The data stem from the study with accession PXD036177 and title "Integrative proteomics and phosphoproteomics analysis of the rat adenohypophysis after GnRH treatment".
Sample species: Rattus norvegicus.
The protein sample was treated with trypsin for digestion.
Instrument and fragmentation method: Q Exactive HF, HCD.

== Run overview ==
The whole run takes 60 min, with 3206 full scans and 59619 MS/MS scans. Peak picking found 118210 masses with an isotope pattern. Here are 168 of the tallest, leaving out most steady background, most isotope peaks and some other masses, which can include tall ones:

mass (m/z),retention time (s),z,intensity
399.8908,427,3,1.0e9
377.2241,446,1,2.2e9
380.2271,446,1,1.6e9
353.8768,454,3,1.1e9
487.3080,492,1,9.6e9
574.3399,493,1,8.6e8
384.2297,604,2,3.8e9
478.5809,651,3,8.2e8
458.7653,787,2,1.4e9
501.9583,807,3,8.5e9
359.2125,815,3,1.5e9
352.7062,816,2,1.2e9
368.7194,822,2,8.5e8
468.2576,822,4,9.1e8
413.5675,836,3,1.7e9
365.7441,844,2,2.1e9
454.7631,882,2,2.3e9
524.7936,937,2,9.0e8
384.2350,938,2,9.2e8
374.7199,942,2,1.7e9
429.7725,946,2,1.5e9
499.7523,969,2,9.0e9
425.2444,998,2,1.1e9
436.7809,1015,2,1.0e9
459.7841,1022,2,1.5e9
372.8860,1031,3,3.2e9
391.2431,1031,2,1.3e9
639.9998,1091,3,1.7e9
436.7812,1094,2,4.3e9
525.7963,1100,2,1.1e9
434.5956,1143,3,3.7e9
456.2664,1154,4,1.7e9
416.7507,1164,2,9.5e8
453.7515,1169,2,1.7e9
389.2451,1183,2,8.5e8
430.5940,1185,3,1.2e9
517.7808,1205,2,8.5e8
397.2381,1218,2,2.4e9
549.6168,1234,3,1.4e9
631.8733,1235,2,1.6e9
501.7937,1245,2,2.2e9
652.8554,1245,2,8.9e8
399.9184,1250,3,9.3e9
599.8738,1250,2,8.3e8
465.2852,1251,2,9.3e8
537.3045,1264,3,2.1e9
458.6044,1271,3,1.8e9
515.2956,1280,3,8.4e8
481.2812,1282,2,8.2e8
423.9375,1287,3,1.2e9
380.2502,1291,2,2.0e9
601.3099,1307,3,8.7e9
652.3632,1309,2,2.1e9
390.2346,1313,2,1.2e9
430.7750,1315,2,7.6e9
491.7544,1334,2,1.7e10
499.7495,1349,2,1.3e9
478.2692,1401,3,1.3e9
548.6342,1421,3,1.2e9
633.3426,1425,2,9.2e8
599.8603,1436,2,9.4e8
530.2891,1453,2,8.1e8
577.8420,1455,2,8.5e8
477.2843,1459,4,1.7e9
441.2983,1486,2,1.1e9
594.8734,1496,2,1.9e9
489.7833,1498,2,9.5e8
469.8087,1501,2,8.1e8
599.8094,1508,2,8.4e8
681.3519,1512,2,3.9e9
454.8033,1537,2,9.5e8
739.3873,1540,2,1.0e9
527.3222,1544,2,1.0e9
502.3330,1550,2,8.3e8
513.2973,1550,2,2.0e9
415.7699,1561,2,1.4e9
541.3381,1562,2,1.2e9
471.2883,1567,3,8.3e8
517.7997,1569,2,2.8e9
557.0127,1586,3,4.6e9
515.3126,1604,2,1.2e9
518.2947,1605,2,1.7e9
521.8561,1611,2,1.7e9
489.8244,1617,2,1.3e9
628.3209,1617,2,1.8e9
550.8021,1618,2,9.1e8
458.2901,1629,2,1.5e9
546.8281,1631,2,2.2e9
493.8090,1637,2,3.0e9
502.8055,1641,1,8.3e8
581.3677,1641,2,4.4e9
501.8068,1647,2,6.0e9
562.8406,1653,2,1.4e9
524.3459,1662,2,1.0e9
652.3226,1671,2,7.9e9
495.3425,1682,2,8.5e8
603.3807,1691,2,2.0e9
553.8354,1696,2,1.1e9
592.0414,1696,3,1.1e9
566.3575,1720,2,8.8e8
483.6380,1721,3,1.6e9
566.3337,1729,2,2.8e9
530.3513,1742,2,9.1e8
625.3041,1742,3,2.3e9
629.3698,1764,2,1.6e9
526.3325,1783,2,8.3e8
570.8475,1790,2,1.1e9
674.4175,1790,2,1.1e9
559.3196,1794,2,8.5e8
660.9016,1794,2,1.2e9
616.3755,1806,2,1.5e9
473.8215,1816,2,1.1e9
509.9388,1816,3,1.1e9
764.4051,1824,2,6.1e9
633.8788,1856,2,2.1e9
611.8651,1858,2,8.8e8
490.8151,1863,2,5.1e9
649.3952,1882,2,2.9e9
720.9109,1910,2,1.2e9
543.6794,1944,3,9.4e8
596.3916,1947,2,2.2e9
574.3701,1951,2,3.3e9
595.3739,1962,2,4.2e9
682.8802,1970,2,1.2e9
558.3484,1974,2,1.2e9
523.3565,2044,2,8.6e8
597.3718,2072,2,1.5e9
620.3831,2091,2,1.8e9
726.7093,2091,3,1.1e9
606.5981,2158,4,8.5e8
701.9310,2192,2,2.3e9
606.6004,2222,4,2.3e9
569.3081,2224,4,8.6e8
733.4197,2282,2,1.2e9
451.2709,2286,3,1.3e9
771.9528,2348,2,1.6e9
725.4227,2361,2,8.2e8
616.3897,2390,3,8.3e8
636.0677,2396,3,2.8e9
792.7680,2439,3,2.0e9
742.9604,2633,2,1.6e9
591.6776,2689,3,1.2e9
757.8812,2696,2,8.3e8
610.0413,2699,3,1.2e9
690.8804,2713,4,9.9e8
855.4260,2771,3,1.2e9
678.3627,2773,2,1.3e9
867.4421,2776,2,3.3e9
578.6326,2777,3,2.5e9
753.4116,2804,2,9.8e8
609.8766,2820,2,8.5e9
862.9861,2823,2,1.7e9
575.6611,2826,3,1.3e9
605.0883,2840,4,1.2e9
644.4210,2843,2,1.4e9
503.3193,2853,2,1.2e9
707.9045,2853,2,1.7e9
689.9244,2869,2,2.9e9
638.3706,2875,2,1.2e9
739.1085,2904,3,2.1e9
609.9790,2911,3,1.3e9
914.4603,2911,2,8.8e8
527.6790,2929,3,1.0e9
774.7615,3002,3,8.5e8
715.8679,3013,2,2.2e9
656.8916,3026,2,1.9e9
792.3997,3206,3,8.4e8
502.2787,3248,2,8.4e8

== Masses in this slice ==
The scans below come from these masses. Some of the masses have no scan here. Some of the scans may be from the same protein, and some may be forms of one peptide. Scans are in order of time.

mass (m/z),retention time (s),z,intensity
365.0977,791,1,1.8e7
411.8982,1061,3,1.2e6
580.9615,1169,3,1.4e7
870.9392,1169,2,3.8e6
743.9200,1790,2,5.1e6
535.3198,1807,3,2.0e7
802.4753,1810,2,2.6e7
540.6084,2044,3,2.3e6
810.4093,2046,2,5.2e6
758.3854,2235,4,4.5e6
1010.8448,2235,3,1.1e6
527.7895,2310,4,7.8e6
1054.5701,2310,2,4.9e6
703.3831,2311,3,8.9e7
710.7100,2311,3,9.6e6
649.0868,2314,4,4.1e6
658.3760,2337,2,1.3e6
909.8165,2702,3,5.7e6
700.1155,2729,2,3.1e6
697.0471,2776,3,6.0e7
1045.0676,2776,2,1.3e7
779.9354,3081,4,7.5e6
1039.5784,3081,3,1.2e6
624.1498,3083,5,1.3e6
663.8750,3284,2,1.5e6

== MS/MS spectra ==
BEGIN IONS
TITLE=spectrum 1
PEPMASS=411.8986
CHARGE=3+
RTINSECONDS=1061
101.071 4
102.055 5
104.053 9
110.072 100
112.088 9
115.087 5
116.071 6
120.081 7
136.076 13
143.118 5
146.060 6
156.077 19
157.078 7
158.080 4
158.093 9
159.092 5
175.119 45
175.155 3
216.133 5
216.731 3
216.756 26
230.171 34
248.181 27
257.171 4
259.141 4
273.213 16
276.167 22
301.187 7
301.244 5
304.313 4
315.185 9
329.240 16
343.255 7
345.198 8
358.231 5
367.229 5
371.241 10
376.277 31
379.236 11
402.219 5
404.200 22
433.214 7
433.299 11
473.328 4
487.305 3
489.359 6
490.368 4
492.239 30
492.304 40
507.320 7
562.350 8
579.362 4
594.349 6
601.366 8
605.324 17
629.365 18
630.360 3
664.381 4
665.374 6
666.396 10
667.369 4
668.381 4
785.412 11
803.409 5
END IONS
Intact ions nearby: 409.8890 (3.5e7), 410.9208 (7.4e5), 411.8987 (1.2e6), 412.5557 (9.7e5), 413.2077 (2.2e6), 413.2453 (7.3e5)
What each peak is: 175.119 (y1 +R), 276.167 (y2 +T), 492.239 (y4 +SE), 605.324 (y5 +I), 329.240 (b1 +[TMT6plex]-V), 492.304 (b2 +Y), 629.365 (b3 +H), 315.185 (b3 2+), 158.093 (y1-NH3), 259.141 (y2-NH3), 301.244 (a1), 601.366 (a3), 102.055 (Imm-E), 110.072 (Imm-H), 112.088 (Imm-R-NH3), 136.076 (Imm-Y), 230.171 (tag ion)
Top hit: [TMT6plex]-VYHISETR (very high)
Source protein: Anoctamin (Ano1, A0A8I5ZNW7)

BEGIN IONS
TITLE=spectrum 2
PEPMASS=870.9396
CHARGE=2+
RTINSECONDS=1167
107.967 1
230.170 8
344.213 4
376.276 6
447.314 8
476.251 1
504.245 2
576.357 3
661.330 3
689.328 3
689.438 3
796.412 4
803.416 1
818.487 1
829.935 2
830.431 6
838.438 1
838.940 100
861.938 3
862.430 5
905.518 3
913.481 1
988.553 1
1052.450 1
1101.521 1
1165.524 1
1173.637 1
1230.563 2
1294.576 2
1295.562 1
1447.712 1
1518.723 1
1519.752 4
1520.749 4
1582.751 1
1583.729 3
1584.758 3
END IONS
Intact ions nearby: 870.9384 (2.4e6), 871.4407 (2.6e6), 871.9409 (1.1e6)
What each peak is: 376.276 (y1 +K[TMT6plex]), 447.314 (y2 +A), 576.357 (y3 +E), 689.438 (y4 +I), 818.487 (y5 +E), 905.518 (y6 +S), 344.213 (b1 +[TMT6plex]-N), 504.245 (b2 +C[Carbamidomethyl]), 689.328 (b4 +GQ), 1052.450 (b7 +M[Oxidation]SE), 1165.524 (b8 +I), 1294.576 (b9 +E), 988.553 (y7-CH4SO), 1173.637 (y9-CH4SO), 1101.521 (b8-CH4SO), 1230.563 (b9-CH4SO), 476.251 (a2), 661.330 (a4), 838.940 (precursor-CH4SO 2+), 861.938 (precursor-H2O 2+), 862.430 (precursor-NH3 2+), 230.170 (tag ion)
Top hit: [TMT6plex]-NC[Carbamidomethyl]GQM[Oxidation]SEIEAK[TMT6plex] (very high)
Source protein: Talin 1 (Tln1, G3V852)

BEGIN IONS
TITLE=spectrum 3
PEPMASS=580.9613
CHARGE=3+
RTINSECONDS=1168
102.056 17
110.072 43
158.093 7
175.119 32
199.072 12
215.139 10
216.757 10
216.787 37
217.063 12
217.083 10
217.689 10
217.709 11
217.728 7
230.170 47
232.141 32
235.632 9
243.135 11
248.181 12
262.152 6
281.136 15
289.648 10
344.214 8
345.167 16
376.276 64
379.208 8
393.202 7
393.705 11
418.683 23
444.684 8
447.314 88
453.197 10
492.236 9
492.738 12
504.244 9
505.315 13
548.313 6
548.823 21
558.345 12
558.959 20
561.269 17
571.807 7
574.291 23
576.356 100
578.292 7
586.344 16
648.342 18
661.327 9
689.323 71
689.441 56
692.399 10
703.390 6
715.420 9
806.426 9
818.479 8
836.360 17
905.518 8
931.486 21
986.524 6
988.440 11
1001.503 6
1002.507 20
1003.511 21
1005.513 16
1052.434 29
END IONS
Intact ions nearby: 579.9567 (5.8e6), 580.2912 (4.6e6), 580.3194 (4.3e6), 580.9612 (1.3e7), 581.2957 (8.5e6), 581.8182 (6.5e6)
Same neutral mass as scan 2, in a different charge state and at about the same time. The peaks in common include that scan's b4, b7, y1, y2, y3, y4, y5 and y6.
What each peak is: 376.276 (y1 +K[TMT6plex]), 447.314 (y2 +A), 576.356 (y3 +E), 689.441 (y4 +I), 818.479 (y5 +E), 905.518 (y6 +S), 344.214 (b1 +[TMT6plex]-N), 504.244 (b2 +C[Carbamidomethyl]), 561.269 (b3 +G), 689.323 (b4 +Q), 836.360 (b5 +M[Oxidation]), 1052.434 (b7 +SE), 558.345 (y3-H2O), 988.440 (b7-CH4SO), 661.327 (a4), 102.056 (Imm-E), 230.170 (tag ion)
Top hit: [TMT6plex]-NC[Carbamidomethyl]GQM[Oxidation]SEIEAK[TMT6plex] (very high)
Source protein: Talin 1 (Tln1, G3V852)

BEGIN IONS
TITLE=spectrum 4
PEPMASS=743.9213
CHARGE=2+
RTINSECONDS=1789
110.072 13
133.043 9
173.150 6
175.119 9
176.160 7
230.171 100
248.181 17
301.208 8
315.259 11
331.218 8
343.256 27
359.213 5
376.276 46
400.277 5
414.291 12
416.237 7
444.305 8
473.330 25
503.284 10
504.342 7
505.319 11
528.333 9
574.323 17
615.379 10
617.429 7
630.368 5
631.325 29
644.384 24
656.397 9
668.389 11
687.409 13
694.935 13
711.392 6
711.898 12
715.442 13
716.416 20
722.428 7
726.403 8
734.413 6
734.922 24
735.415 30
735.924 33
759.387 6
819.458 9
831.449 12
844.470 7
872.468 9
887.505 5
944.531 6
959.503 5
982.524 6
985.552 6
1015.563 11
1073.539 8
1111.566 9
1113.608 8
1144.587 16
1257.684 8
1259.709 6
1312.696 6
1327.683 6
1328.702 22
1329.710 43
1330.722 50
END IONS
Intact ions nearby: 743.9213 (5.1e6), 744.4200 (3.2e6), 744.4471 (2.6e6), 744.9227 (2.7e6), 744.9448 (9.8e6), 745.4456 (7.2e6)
What each peak is: 376.276 (y1 +K[TMT6plex]), 505.319 (y2 +E), 668.389 (y3 +Y), 831.449 (y4 +Y), 959.503 (y5 +Q), 1073.539 (y6 +N), 1144.587 (y7 +A), 343.256 (b1 +[TMT6plex]-L), 414.291 (b2 +A), 528.333 (b3 +N), 656.397 (b4 +Q), 819.458 (b5 +Y), 982.524 (b6 +Y), 1111.566 (b7 +E), 315.259 (a1), 734.922 (precursor-H2O 2+), 735.415 (precursor-NH3 2+), 230.171 (tag ion)
Top hit: [TMT6plex]-LANQYYEK[TMT6plex] (very high)
Source protein: Eukaryotic elongation factor 2 kinase (Eef2k, P70531)

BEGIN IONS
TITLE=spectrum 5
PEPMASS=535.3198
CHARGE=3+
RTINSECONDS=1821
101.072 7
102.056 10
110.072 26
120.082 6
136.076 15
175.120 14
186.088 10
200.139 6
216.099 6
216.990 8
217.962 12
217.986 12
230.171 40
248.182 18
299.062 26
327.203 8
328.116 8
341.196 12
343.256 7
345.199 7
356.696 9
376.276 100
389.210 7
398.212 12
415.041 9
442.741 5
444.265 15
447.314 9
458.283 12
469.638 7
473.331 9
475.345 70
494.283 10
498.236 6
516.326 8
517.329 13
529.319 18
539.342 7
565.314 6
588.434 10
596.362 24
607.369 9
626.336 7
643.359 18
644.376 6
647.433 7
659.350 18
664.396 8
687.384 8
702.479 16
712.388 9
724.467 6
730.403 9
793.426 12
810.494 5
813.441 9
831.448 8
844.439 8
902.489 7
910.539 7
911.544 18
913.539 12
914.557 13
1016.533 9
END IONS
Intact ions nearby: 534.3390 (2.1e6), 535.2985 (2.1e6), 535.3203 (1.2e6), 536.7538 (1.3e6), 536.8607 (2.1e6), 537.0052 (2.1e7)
What each peak is: 376.276 (y1 +K[TMT6plex]), 475.345 (y2 +V), 588.434 (y3 +L), 702.479 (y4 +N), 458.283 (b2 +[TMT6plex]-EV), 529.319 (b3 +A), 643.359 (b4 +N), 730.403 (b5 +S), 831.448 (b6 +T), 902.489 (b7 +A), 1016.533 (b8 +N), 565.314 (y9-NH3 2+), 626.336 (b4-NH3), 712.388 (b5-H2O), 813.441 (b6-H2O), 327.203 (internal-NLV), 102.056 (Imm-E), 230.171 (tag ion)
Top hit: [TMT6plex]-EVANSTANLVK[TMT6plex] (very high)
Source protein: Talin 1 (Tln1, G3V852)

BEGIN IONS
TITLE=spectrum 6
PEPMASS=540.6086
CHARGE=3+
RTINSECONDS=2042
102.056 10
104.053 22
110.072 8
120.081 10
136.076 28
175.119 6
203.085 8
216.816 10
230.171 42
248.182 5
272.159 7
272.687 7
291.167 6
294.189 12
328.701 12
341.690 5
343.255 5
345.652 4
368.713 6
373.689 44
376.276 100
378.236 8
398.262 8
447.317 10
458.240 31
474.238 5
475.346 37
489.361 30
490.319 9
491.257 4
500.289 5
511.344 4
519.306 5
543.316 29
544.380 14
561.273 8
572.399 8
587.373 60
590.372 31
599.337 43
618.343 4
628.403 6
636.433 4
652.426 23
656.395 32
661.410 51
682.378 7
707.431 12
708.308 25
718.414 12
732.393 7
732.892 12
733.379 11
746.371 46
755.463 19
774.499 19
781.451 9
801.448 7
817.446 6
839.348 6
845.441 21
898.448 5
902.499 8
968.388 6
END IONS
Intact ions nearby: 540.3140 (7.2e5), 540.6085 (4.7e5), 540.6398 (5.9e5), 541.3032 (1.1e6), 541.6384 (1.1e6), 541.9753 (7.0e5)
What each peak is: 376.276 (y1 +K[TMT6plex]), 489.361 (y2 +L), 652.426 (y3 +Y), 474.238 (b2 +[TMT6plex]-ED), 561.273 (b3 +S), 708.308 (b4 +M[Oxidation]), 839.348 (b5 +M), 968.388 (b6 +E), 102.056 (Imm-E), 104.053 (Imm-M), 136.076 (Imm-Y), 230.171 (tag ion)
Top hit: [TMT6plex]-EDSM[Oxidation]MEYLK[TMT6plex] (high)
Source protein: Radixin (Rdx, Q5PQK5)

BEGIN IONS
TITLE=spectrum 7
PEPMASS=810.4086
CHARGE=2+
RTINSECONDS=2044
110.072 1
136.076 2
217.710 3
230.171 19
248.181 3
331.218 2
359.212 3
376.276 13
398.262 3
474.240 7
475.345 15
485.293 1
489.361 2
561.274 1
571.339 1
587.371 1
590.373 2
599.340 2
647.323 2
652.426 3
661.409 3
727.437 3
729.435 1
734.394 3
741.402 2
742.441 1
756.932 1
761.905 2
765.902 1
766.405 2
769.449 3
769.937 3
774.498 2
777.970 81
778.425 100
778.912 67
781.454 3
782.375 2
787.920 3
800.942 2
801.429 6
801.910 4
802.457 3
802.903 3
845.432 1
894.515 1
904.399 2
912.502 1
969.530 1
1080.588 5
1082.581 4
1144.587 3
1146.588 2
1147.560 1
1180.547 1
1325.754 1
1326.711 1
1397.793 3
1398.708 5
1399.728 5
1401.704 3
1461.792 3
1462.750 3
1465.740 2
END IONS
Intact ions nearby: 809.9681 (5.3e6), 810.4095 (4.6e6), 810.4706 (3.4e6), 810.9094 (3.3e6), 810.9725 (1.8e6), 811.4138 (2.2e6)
Same neutral mass as scan 6, in a different charge state and at about the same time. Shared peaks include that scan's b2, b3, y1, y2 and y3.
What each peak is: 376.276 (y1 +K[TMT6plex]), 489.361 (y2 +L), 652.426 (y3 +Y), 781.454 (y4 +E), 912.502 (y5 +M), 1146.588 (y7 +SM[Oxidation]), 359.212 (b1 +[TMT6plex]-E), 474.240 (b2 +D), 561.274 (b3 +S), 1082.581 (y7-CH4SO), 904.399 (b6-CH4SO), 1180.547 (b8-CH4SO), 331.218 (a1), 136.076 (Imm-Y), 230.171 (tag ion)
Top hit: [TMT6plex]-EDSM[Oxidation]MEYLK[TMT6plex] (moderate) / [TMT6plex]-EDSMM[Oxidation]EYLK[TMT6plex] (very low)
These differ only in where the modification sits.
Source protein: Radixin (Rdx, Q5PQK5)

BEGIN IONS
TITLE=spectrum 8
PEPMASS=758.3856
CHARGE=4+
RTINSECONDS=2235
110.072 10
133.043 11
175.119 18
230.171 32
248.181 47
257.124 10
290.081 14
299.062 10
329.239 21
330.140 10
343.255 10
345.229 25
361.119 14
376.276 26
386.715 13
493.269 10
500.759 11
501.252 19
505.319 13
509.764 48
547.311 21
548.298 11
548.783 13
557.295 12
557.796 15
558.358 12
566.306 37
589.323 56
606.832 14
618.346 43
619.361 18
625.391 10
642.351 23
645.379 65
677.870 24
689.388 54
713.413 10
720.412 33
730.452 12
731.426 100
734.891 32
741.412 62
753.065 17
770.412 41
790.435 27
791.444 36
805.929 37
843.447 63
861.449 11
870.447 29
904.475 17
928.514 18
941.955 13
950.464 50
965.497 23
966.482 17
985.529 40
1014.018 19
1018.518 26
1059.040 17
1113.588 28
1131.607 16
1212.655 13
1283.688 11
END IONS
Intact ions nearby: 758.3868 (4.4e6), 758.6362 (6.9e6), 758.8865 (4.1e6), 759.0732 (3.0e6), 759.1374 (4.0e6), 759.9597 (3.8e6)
What each peak is: 376.276 (y1 +K[TMT6plex]), 505.319 (y2 +E), 720.412 (y4 +SQ), 791.444 (y5 +A), 928.514 (y6 +H), 985.529 (y7 +G), 493.269 (y7 2+), 1113.588 (y8 +Q), 557.295 (y8 2+), 1212.655 (y9 +V), 606.832 (y9 2+), 1283.688 (y10 +A), 642.351 (y10 2+), 677.870 (y11 2+ +A), 734.891 (y12 2+ +N), 770.412 (y13 2+ +A), 805.929 (y14 2+ +A), 870.447 (y15 2+ +E), 950.464 (y16 2+ +C[Carbamidomethyl]), 547.311 (b3 +[TMT6plex]-M[Oxidation]VA), 618.346 (b4 +A), 689.388 (b5 +A), 790.435 (b6 +T), 904.475 (b7 +N), 1018.518 (b8 +N), 1131.607 (b9 +L), 548.298 (y8-H2O 2+), 548.783 (y8-NH3 2+), 861.449 (y15-H2O 2+), 941.955 (y16-NH3 2+), 625.391 (b5-CH4SO), 257.124 (internal-AAN), 290.081 (internal-C[Carbamidomethyl]E), 330.140 (internal-TNN), 361.119 (internal-C[Carbamidomethyl]EA), 110.072 (Imm-H), 133.043 (Imm-C(cam)), 230.171 (tag ion), 557.796 (y8 2+ isotope)
Top hit: [TMT6plex]-M[Oxidation]VAAATNNLC[Carbamidomethyl]EAANAAVQGHASQEK[TMT6plex] (very high)
Source protein: Talin 1 (Tln1, G3V852)

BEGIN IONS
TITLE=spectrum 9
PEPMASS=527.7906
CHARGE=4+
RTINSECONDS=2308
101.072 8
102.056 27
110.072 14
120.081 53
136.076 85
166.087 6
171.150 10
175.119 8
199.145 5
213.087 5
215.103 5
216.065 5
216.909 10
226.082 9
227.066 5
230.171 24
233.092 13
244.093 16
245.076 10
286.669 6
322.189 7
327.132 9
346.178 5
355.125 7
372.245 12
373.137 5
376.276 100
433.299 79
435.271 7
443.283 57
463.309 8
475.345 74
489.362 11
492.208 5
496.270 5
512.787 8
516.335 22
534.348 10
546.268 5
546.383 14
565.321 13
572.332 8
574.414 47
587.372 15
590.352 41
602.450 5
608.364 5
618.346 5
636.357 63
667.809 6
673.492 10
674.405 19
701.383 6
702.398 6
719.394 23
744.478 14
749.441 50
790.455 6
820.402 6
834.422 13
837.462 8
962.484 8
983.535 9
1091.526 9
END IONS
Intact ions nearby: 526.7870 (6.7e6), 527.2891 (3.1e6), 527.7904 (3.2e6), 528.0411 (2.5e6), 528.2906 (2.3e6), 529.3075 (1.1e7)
What each peak is: 376.276 (y1 +K[TMT6plex]), 475.345 (y2 +V), 574.414 (y3 +V), 372.245 (b2 +[TMT6plex]-AA), 443.283 (b3 +A), 590.352 (b4 +F), 719.394 (b5 +E), 834.422 (b6 +D), 962.484 (b7 +Q), 1091.526 (b8 +E), 565.321 (y8-NH3 2+), 701.383 (b5-H2O), 171.150 (internal-VV-CO), 199.145 (internal-VV), 227.066 (internal-ED-H2O), 244.093 (internal-DQ), 245.076 (internal-ED), 355.125 (internal-EDQ-H2O), 373.137 (internal-EDQ), 101.072 (Imm-Q), 102.056 (Imm-E), 120.081 (Imm-F), 230.171 (tag ion)
Top hit: [TMT6plex]-AAAFEDQENETVVVK[TMT6plex] (very high)
Source protein: Talin 1 (Tln1, G3V852)

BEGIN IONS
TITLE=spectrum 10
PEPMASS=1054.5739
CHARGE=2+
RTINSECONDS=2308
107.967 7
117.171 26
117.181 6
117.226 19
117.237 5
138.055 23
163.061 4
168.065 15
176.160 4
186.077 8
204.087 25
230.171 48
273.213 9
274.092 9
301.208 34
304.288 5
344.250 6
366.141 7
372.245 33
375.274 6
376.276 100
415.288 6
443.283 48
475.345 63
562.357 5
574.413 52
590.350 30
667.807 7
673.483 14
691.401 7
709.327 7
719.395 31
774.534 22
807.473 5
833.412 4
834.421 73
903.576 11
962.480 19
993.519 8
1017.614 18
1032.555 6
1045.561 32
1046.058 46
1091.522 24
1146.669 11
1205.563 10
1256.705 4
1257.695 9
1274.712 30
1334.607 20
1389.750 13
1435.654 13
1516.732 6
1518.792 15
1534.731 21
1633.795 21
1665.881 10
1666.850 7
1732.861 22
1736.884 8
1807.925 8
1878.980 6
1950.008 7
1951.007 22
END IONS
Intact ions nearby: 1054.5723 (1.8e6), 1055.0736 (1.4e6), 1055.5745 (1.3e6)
Same neutral mass as scan 9, in a different charge state and at about the same time. Recurring here: that scan's b4, b5, b6, b7, b8, y1, y2 and y3.
What each peak is: 376.276 (y1 +K[TMT6plex]), 475.345 (y2 +V), 574.413 (y3 +V), 673.483 (y4 +V), 774.534 (y5 +T), 903.576 (y6 +E), 1017.614 (y7 +N), 1146.669 (y8 +E), 1274.712 (y9 +Q), 1389.750 (y10 +D), 1518.792 (y11 +E), 1736.884 (y13 +AF), 1807.925 (y14 +A), 301.208 (b1 +[TMT6plex]-A), 372.245 (b2 +A), 443.283 (b3 +A), 590.350 (b4 +F), 719.395 (b5 +E), 834.421 (b6 +D), 962.480 (b7 +Q), 1091.522 (b8 +E), 1205.563 (b9 +N), 1334.607 (b10 +E), 1435.654 (b11 +T), 1534.731 (b12 +V), 1633.795 (b13 +V), 1732.861 (b14 +V), 1256.705 (y9-H2O), 1257.695 (y9-NH3), 1516.732 (b12-H2O), 273.213 (a1), 344.250 (a2), 415.288 (a3), 562.357 (a4), 691.401 (a5), 1045.561 (precursor-H2O 2+), 1046.058 (precursor-NH3 2+), 230.171 (tag ion)
Top hit: [TMT6plex]-AAAFEDQENETVVVK[TMT6plex] (very high)
Source protein: Talin 1 (Tln1, G3V852)

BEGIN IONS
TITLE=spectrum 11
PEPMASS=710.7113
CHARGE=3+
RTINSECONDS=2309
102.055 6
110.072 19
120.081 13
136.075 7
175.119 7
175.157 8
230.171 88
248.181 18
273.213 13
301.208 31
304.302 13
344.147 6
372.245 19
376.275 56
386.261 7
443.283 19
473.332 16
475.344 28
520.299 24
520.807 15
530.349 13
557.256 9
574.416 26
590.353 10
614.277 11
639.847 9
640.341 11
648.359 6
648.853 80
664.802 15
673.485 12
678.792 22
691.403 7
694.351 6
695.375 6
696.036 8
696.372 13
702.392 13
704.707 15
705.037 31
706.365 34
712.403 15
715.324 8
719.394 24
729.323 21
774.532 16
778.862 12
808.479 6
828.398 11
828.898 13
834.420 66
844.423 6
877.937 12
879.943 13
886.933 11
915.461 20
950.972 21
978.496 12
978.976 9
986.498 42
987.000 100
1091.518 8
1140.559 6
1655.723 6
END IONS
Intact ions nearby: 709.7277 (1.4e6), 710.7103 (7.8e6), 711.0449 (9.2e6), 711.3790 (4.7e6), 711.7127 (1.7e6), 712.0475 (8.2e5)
What each peak is: none made
Top hit: unknown

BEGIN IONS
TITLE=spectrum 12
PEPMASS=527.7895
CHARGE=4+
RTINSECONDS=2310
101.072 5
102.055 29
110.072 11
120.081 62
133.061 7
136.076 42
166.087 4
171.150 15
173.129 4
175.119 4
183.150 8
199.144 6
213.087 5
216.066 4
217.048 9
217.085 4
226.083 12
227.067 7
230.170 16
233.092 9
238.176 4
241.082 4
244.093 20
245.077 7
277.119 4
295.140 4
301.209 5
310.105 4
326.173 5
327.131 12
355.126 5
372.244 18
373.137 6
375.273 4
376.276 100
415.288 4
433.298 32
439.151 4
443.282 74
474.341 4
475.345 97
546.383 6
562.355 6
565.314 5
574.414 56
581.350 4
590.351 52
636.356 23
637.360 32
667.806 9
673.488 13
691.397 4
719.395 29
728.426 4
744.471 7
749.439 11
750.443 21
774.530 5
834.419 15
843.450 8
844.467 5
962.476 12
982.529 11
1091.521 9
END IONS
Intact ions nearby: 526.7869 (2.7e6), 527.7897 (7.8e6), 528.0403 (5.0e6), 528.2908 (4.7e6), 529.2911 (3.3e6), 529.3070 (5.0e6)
The same neutral mass as scan 10, at another charge and at about the same time. Shared peaks include that scan's b6, b7, b8, y1, y2, y3, y4 and y5.
What each peak is: 376.276 (y1 +K[TMT6plex]), 475.345 (y2 +V), 238.176 (y2 2+), 574.414 (y3 +V), 673.488 (y4 +V), 774.530 (y5 +T), 301.209 (b1 +[TMT6plex]-A), 372.244 (b2 +A), 443.282 (b3 +A), 590.351 (b4 +F), 719.395 (b5 +E), 834.419 (b6 +D), 962.476 (b7 +Q), 1091.521 (b8 +E), 565.314 (y8-NH3 2+), 415.288 (a3), 562.355 (a4), 691.397 (a5), 171.150 (internal-VV-CO), 199.144 (internal-VV), 227.067 (internal-ED-H2O), 244.093 (internal-DQ), 245.077 (internal-ED), 277.119 (internal-FE), 355.126 (internal-EDQ-H2O), 373.137 (internal-EDQ), 101.072 (Imm-Q), 102.055 (Imm-E), 120.081 (Imm-F), 230.170 (tag ion)
Top hit: [TMT6plex]-AAAFEDQENETVVVK[TMT6plex] (very high)
Source protein: Talin 1 (Tln1, G3V852)

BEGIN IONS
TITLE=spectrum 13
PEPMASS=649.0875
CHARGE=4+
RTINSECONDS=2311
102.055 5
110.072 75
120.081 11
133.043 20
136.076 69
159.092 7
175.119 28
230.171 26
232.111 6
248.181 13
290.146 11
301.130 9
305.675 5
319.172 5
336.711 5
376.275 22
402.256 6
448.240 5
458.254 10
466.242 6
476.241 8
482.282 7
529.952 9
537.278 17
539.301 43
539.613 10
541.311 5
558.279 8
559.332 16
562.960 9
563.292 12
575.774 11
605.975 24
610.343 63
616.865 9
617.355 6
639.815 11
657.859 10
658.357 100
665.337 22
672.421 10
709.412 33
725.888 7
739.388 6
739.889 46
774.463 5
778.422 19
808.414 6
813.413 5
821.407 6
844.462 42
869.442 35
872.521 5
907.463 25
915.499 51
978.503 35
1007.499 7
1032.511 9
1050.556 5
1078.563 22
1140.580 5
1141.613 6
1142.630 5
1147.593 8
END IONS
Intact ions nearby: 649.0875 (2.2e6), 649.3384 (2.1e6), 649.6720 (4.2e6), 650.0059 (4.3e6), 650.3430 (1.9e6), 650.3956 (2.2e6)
What each peak is: 175.119 (y1 +R), 319.172 (y3 +GS), 466.242 (y4 +F), 537.278 (y5 +A), 665.337 (y6 +Q), 778.422 (y7 +I), 907.463 (y8 +E), 978.503 (y9 +A), 558.279 (y10 2+ +H), 639.815 (y11 2+ +Y), 402.256 (b3 2+ +[TMT6plex]-SEK[TMT6plex]), 658.357 (b7 2+), 739.889 (b8 2+ +Y), 808.414 (b9 2+ +H), 562.960 (b10 3+ +A), 605.975 (b11 3+ +E), 301.130 (internal-NW), 102.055 (Imm-E), 110.072 (Imm-H), 120.081 (Imm-F), 136.076 (Imm-Y), 159.092 (Imm-W), 230.171 (tag ion), 563.292 (b10 3+ isotope)
Top hit: [TMT6plex]-SEK[TMT6plex]PNWDYHAEIQAFGSR (very high)
Source protein: Large ribosomal subunit protein mL44 (Mrpl44, A6JW80)

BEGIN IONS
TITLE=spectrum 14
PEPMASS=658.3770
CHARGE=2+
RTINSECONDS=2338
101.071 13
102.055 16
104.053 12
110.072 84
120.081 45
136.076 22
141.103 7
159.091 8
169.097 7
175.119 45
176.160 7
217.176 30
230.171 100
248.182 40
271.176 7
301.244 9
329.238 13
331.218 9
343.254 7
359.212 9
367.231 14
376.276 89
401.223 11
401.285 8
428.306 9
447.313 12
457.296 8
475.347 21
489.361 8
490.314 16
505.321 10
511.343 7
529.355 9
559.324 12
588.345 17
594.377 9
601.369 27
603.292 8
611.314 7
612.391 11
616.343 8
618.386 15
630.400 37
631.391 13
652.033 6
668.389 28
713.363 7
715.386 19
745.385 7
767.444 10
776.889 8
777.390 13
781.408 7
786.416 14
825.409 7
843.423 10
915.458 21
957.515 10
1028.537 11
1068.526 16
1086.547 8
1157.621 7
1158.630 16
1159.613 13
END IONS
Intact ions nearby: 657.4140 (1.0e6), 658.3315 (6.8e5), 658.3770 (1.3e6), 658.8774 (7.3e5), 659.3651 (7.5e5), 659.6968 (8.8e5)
What each peak is: 175.119 (y1 +R), 401.285 (y3 +LL), 601.369 (y5 +AE), 359.212 (b1 +[TMT6plex]-E), 715.386 (b4 +QLD), 786.416 (b5 +A), 915.458 (b6 +E), 1028.537 (b7 +L), 271.176 (y2-NH3), 331.218 (a1), 101.071 (Imm-Q), 102.055 (Imm-E), 230.171 (tag ion)
Top hit: [TMT6plex]-EQLDAELLR (moderate)
Source protein: DNA-directed RNA polymerase subunit (Polr1f, D4ADH7), if the peptide is right

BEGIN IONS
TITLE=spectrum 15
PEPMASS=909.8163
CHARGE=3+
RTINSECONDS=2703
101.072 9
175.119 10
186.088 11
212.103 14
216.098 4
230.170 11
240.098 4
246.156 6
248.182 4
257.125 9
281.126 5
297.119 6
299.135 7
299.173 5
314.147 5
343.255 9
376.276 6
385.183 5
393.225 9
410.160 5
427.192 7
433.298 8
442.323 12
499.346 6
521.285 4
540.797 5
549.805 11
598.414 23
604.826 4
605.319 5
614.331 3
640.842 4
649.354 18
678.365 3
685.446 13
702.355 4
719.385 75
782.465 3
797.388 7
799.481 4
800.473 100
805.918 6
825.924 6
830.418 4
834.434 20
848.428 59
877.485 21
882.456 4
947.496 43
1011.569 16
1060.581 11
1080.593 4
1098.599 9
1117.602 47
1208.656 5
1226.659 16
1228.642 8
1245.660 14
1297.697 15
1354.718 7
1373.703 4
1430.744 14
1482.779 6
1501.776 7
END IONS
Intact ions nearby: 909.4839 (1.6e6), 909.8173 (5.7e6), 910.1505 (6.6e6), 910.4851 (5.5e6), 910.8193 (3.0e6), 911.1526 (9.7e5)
What each peak is: 175.119 (y1 +R), 246.156 (y2 +A), 393.225 (y3 +F), 521.285 (y4 +Q), 719.385 (y6 +PT), 848.428 (y7 +E), 947.496 (y8 +V), 1060.581 (y9 +L), 1117.602 (y10 +G), 1245.660 (y11 +Q), 1430.744 (y13 +GQ), 1501.776 (y14 +A), 343.255 (b1 +[TMT6plex]-L), 442.323 (b2 +V), 499.346 (b3 +G), 598.414 (b4 +V), 685.446 (b5 +S), 800.473 (b6 +D), 1011.569 (b8 +PN), 1098.599 (b9 +S), 1226.659 (b10 +Q), 1297.697 (b11 +A), 1354.718 (b12 +G), 1482.779 (b13 +Q), 702.355 (y6-NH3), 830.418 (y7-H2O), 1228.642 (y11-NH3), 614.331 (y11-H2O 2+), 678.365 (y12-H2O 2+), 782.465 (b6-H2O), 1080.593 (b9-H2O), 1208.656 (b10-H2O), 186.088 (internal-GQ), 212.103 (internal-PN), 216.098 (internal-SQ), 257.125 (internal-QQ), 281.126 (internal-PNS-H2O), 299.135 (internal-PNS), 299.173 (internal-QGL), 314.147 (internal-GQQ), 385.183 (internal-QAGQ), 427.192 (internal-PNSQ), 101.072 (Imm-Q), 230.170 (tag ion)
Top hit: [TMT6plex]-LVGVSDPNSQAGQQGLVEPTQFAR (very high)
Source protein: Talin 1 (Tln1, G3V852)

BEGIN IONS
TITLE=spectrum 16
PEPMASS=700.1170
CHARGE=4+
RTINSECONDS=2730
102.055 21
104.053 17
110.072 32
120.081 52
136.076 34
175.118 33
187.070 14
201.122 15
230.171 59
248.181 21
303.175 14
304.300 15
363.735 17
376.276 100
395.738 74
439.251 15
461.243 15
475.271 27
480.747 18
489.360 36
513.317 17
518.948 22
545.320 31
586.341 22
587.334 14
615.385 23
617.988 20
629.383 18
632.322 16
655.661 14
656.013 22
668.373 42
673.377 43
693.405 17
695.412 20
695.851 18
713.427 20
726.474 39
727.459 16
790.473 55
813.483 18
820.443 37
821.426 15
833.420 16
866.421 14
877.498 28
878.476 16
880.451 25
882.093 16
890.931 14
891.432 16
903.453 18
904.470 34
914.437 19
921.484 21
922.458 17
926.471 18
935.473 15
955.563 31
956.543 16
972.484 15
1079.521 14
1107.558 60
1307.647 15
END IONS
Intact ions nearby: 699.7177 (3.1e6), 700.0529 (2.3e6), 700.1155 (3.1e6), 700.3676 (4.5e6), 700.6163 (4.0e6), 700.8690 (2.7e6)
What each peak is: 175.118 (y1 +R), 833.420 (y7), 904.470 (y8 +A), 695.851 (precursor-NH3 4+), 102.055 (Imm-E), 230.171 (tag ion)
Top hit: [TMT6plex]-DK[TMT6plex]APGQLEC[Carbamidomethyl]ETAIAALNSC[Carbamidomethyl]LR with a sodium ion in place of a proton (+21.982 Da) (unlocalised) (low)
Source protein: Talin 1 (Tln1, G3V852), if the peptide is right

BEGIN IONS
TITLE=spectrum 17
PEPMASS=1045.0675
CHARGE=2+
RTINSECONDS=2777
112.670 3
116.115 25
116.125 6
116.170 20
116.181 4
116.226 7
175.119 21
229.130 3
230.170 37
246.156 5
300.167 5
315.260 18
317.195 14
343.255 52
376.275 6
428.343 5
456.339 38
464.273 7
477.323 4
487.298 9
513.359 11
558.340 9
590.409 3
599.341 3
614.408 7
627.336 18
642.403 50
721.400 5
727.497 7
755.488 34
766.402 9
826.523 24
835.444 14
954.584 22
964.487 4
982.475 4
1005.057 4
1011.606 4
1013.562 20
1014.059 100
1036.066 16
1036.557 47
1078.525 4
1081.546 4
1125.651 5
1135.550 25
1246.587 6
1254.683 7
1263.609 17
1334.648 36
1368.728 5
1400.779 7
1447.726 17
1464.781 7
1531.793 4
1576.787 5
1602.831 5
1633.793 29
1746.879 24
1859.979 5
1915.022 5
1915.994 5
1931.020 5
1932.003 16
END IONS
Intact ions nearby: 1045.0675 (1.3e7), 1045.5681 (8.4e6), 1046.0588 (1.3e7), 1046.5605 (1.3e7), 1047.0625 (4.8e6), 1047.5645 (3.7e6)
What each peak is: 175.119 (y1 +R), 246.156 (y2 +A), 317.195 (y3 +A), 487.298 (y5 +GI), 558.340 (y6 +A), 721.400 (y7 +Y), 835.444 (y8 +N), 964.487 (y9 +E), 1078.525 (y10 +N), 1135.550 (y11 +G), 1263.609 (y12 +Q), 1334.648 (y13 +A), 1447.726 (y14 +I), 1576.787 (y15 +E), 1633.793 (y16 +G), 1746.879 (y17 +L), 343.255 (b1 +[TMT6plex]-L), 456.339 (b2 +L), 513.359 (b3 +G), 642.403 (b4 +E), 755.488 (b5 +I), 826.523 (b6 +A), 954.584 (b7 +Q), 1011.606 (b8 +G), 1125.651 (b9 +N), 1254.683 (b10 +E), 1368.728 (b11 +N), 1531.793 (b12 +Y), 1602.831 (b13 +A), 1915.022 (b17), 229.130 (y2-NH3), 300.167 (y3-NH3), 1246.587 (y12-NH3), 315.260 (a1), 428.343 (a2), 614.408 (a4), 727.497 (a5), 1036.066 (precursor-H2O 2+), 1036.557 (precursor-NH3 2+), 230.170 (tag ion)
Top hit: [TMT6plex]-LLGEIAQGNENYAGIAAR (very high)
Source protein: Talin 1 (Tln1, G3V852)
Likely interfering peptide: [TMT6plex]-SFYPEEVSSM[Oxidation]VLTK[TMT6plex], 2+, precursor 1046.06. Ions: 376.275 (y1), 464.273 (b2), 477.323 (y2), 590.409 (y3), 627.336 (b3), 982.475 (b6), 1081.546 (b7), 1464.781 (y11)

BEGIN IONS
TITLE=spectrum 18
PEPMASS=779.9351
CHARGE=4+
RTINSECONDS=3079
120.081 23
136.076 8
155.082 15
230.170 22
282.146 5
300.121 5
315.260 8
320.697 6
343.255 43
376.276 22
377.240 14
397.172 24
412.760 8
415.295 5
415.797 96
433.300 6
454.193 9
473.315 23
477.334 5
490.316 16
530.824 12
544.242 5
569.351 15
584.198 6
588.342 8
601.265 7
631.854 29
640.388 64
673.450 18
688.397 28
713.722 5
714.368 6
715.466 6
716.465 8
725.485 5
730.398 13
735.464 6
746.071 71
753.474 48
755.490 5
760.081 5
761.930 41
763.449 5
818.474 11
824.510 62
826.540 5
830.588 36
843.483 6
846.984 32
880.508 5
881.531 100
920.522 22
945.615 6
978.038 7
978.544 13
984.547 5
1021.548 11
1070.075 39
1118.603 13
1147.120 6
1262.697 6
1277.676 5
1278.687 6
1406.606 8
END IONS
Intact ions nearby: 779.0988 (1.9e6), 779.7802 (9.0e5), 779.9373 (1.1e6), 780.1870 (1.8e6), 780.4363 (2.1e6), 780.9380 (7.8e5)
What each peak is: 376.276 (y1 +K[TMT6plex]), 830.588 (y3 +PK[TMT6plex]), 415.797 (y3 2+), 945.615 (y4 +D), 473.315 (y4 2+), 530.824 (y5 2+ +D), 588.342 (y6 2+ +D), 1262.697 (y7 +S), 631.854 (y7 2+), 688.397 (y8 2+ +L), 761.930 (y9 2+ +F), 818.474 (y10 2+ +L), 846.984 (y11 2+ +G), 920.522 (y12 2+ +F), 978.038 (y13 2+ +D), 1021.548 (y14 2+ +S), 1070.075 (y15 2+ +P), 713.722 (y15 3+), 1118.603 (y16 2+ +P), 746.071 (y16 3+), 1147.120 (y17 2+ +G), 343.255 (b1 +[TMT6plex]-I), 569.351 (b3 +PE), 640.388 (b4 +A), 753.474 (b5 +L), 824.510 (b6 +A), 881.531 (b7 +G), 735.464 (b5-H2O), 315.260 (a1), 155.082 (internal-GP), 282.146 (internal-PPS), 300.121 (internal-PSD), 397.172 (internal-PPSD), 544.242 (internal-PPSDF), 601.265 (internal-PPSDFG), 120.081 (Imm-F), 230.170 (tag ion), 978.544 (y13 2+ isotope)
Top hit: [TMT6plex]-IPEALAGPPSDFGLFLSDDDPK[TMT6plex]K[TMT6plex] (very high)
Source protein: Talin 1 (Tln1, G3V852)

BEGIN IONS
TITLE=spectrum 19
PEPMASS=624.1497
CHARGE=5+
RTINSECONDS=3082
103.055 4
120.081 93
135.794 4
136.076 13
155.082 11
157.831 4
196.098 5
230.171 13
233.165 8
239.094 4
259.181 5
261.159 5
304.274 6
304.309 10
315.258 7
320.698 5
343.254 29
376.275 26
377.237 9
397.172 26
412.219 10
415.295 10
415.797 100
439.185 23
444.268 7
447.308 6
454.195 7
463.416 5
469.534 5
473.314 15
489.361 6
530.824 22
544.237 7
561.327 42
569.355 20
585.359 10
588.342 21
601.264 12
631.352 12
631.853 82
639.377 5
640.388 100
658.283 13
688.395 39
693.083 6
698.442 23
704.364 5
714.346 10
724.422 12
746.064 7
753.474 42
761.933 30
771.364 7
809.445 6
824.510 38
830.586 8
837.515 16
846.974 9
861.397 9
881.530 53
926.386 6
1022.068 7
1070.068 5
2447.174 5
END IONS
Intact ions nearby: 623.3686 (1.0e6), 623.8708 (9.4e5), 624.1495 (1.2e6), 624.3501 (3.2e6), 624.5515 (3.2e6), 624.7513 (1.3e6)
Same neutral mass as scan 18, at another charge and at about the same time. The peaks in common include scan 18's y5 2+, y6 2+, y7 2+, y8 2+, y9 2+, y11 2+, y15 2+ and y16 3+.
What each peak is: 376.275 (y1 +K[TMT6plex]), 830.586 (y3 +PK[TMT6plex]), 415.797 (y3 2+), 473.314 (y4 2+ +D), 530.824 (y5 2+ +D), 588.342 (y6 2+ +D), 631.853 (y7 2+ +S), 688.395 (y8 2+ +L), 761.933 (y9 2+ +F), 846.974 (y11 2+ +GL), 1070.068 (y15 2+), 746.064 (y16 3+ +P), 343.254 (b1 +[TMT6plex]-I), 569.355 (b3 +PE), 640.388 (b4 +A), 753.474 (b5 +L), 824.510 (b6 +A), 881.530 (b7 +G), 315.258 (a1), 155.082 (internal-GP), 233.165 (internal-LF-CO), 261.159 (internal-LF), 397.172 (internal-PPSD), 544.237 (internal-PPSDF), 601.264 (internal-PPSDFG), 120.081 (Imm-F), 230.171 (tag ion)
Top hit: [TMT6plex]-IPEALAGPPSDFGLFLSDDDPK[TMT6plex]K[TMT6plex] (very high)
Source protein: Talin 1 (Tln1, G3V852)

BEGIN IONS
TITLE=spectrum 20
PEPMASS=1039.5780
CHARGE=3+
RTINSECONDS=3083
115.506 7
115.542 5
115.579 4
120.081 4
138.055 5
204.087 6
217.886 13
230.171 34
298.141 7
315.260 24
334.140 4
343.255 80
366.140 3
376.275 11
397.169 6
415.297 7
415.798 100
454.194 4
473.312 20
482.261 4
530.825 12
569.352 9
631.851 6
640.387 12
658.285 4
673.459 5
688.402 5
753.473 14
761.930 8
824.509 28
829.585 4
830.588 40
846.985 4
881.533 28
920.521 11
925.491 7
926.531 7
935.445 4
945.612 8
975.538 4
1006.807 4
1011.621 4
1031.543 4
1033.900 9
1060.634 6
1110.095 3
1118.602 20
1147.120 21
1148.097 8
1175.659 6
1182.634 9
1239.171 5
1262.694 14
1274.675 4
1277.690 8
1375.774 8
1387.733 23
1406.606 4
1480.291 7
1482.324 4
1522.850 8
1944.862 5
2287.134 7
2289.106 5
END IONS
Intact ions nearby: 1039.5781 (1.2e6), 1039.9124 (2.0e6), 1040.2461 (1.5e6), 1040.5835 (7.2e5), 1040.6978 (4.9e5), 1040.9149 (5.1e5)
Same neutral mass as scan 19, in a different charge state and at about the same time. Shared peaks include that scan's y3, y3 2+, y4 2+, y5 2+, y7 2+, y8 2+, y9 2+ and y11 2+.
What each peak is: 376.275 (y1 +K[TMT6plex]), 830.588 (y3 +PK[TMT6plex]), 415.798 (y3 2+), 945.612 (y4 +D), 473.312 (y4 2+), 1060.634 (y5 +D), 530.825 (y5 2+), 1175.659 (y6 +D), 1262.694 (y7 +S), 631.851 (y7 2+), 1375.774 (y8 +L), 688.402 (y8 2+), 1522.850 (y9 +F), 761.930 (y9 2+), 846.985 (y11 2+ +GL), 920.521 (y12 2+ +F), 1118.602 (y16 2+), 1147.120 (y17 2+ +G), 1182.634 (y18 2+ +A), 1239.171 (y19 2+ +L), 1274.675 (y20 2+ +A), 1387.733 (y22 2+ +PE), 925.491 (y22 3+), 343.255 (b1 +[TMT6plex]-I), 569.352 (b3 +PE), 640.387 (b4 +A), 753.473 (b5 +L), 824.509 (b6 +A), 881.533 (b7 +G), 1277.690 (b11), 2287.134 (b20), 1110.095 (y16-NH3 2+), 315.260 (a1), 1033.900 (precursor-NH3 3+), 298.141 (internal-PEA), 397.169 (internal-PPSD), 482.261 (internal-PEALA), 120.081 (Imm-F), 230.171 (tag ion)
Top hit: [TMT6plex]-IPEALAGPPSDFGLFLSDDDPK[TMT6plex]K[TMT6plex] (very high)
Source protein: Talin 1 (Tln1, G3V852)

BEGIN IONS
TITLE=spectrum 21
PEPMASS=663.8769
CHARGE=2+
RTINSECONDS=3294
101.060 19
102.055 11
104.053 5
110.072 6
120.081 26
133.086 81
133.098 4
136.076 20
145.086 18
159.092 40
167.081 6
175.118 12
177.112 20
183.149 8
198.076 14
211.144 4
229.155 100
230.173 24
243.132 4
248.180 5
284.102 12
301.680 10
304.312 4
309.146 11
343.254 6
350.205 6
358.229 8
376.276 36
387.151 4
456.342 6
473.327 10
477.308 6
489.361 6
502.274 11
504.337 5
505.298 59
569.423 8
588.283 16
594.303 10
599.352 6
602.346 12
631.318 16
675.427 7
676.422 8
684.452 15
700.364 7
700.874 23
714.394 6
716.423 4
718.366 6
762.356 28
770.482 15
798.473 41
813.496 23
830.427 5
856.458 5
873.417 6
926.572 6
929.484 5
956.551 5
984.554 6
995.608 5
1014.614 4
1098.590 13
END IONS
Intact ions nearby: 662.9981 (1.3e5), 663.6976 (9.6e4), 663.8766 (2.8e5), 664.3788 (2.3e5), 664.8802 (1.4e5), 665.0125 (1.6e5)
What each peak is: 229.155 (y2 +PL), 358.229 (b2 +[TMT6plex]-GA), 505.298 (b3 +F), 602.346 (b4 +P), 798.473 (b6 +PV), 984.554 (b7 +W), 1098.590 (b8 +N), 211.144 (y2-H2O), 477.308 (a3), 770.482 (a6), 956.551 (a7), 594.303 (internal-PPVWN), 120.081 (Imm-F), 159.092 (Imm-W)
Top hit: [TMT6plex]-GAFPPVWNPL (very high)
Source protein: Amine oxidase [flavin-containing] A (Maoa, P21396)

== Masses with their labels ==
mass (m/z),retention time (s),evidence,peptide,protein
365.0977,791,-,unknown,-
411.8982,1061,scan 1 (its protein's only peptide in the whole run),[TMT6plex]-VYHISETR,Ano1 (rests on one peptide)
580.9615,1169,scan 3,[TMT6plex]-NC[Carbamidomethyl]GQM[Oxidation]SEIEAK[TMT6plex],Tln1
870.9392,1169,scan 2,[TMT6plex]-NC[Carbamidomethyl]GQM[Oxidation]SEIEAK[TMT6plex],Tln1
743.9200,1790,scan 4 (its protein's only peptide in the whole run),[TMT6plex]-LANQYYEK[TMT6plex],Eef2k (rests on one peptide)
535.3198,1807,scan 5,[TMT6plex]-EVANSTANLVK[TMT6plex],Tln1
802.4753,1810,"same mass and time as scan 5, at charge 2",[TMT6plex]-EVANSTANLVK[TMT6plex],Tln1
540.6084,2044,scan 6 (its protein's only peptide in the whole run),[TMT6plex]-EDSM[Oxidation]MEYLK[TMT6plex],Rdx (rests on one peptide)
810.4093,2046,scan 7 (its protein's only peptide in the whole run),[TMT6plex]-EDSM[Oxidation]MEYLK[TMT6plex] (site uncertain),Rdx (rests on one peptide)
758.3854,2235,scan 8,[TMT6plex]-M[Oxidation]VAAATNNLC[Carbamidomethyl]EAANAAVQGHASQEK[TMT6plex],Tln1
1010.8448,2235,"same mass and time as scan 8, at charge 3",[TMT6plex]-M[Oxidation]VAAATNNLC[Carbamidomethyl]EAANAAVQGHASQEK[TMT6plex],Tln1
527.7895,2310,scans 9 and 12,[TMT6plex]-AAAFEDQENETVVVK[TMT6plex],Tln1
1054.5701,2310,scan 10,[TMT6plex]-AAAFEDQENETVVVK[TMT6plex],Tln1
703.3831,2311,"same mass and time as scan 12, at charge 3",[TMT6plex]-AAAFEDQENETVVVK[TMT6plex],Tln1
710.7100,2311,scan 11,unknown,-
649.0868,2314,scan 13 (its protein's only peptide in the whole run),[TMT6plex]-SEK[TMT6plex]PNWDYHAEIQAFGSR,Mrpl44 (rests on one peptide)
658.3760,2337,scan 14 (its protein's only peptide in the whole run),[TMT6plex]-EQLDAELLR (uncertain),"Polr1f, if the peptide is right (rests on one peptide)"
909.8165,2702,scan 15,[TMT6plex]-LVGVSDPNSQAGQQGLVEPTQFAR,Tln1
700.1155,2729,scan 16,[TMT6plex]-DK[TMT6plex]APGQLEC[Carbamidomethyl]ETAIAALNSC[Carbamidomethyl]LR with a sodium ion in place of a proton (+21.982 Da) (unlocalised) (only a guess),"Tln1, if the peptide is right"
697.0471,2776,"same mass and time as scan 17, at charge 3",[TMT6plex]-LLGEIAQGNENYAGIAAR,Tln1
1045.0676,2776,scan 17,[TMT6plex]-LLGEIAQGNENYAGIAAR,Tln1
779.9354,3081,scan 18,[TMT6plex]-IPEALAGPPSDFGLFLSDDDPK[TMT6plex]K[TMT6plex],Tln1
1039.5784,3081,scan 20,[TMT6plex]-IPEALAGPPSDFGLFLSDDDPK[TMT6plex]K[TMT6plex],Tln1
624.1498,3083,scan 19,[TMT6plex]-IPEALAGPPSDFGLFLSDDDPK[TMT6plex]K[TMT6plex],Tln1
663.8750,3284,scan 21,[TMT6plex]-GAFPPVWNPL,Maoa

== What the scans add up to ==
- Scans 2, 3, 5, 8, 9, 10, 12, 15, 17, 18, 19 and 20: 7 peptides of Talin 1 (Tln1, G3V852). These scans cover residues 36-58, 285-295, 1154-1171, 1495-1518, 1580-1590, 2448-2472 and 2526-2540 of its 2590 residues. Scan 16 may belong here too.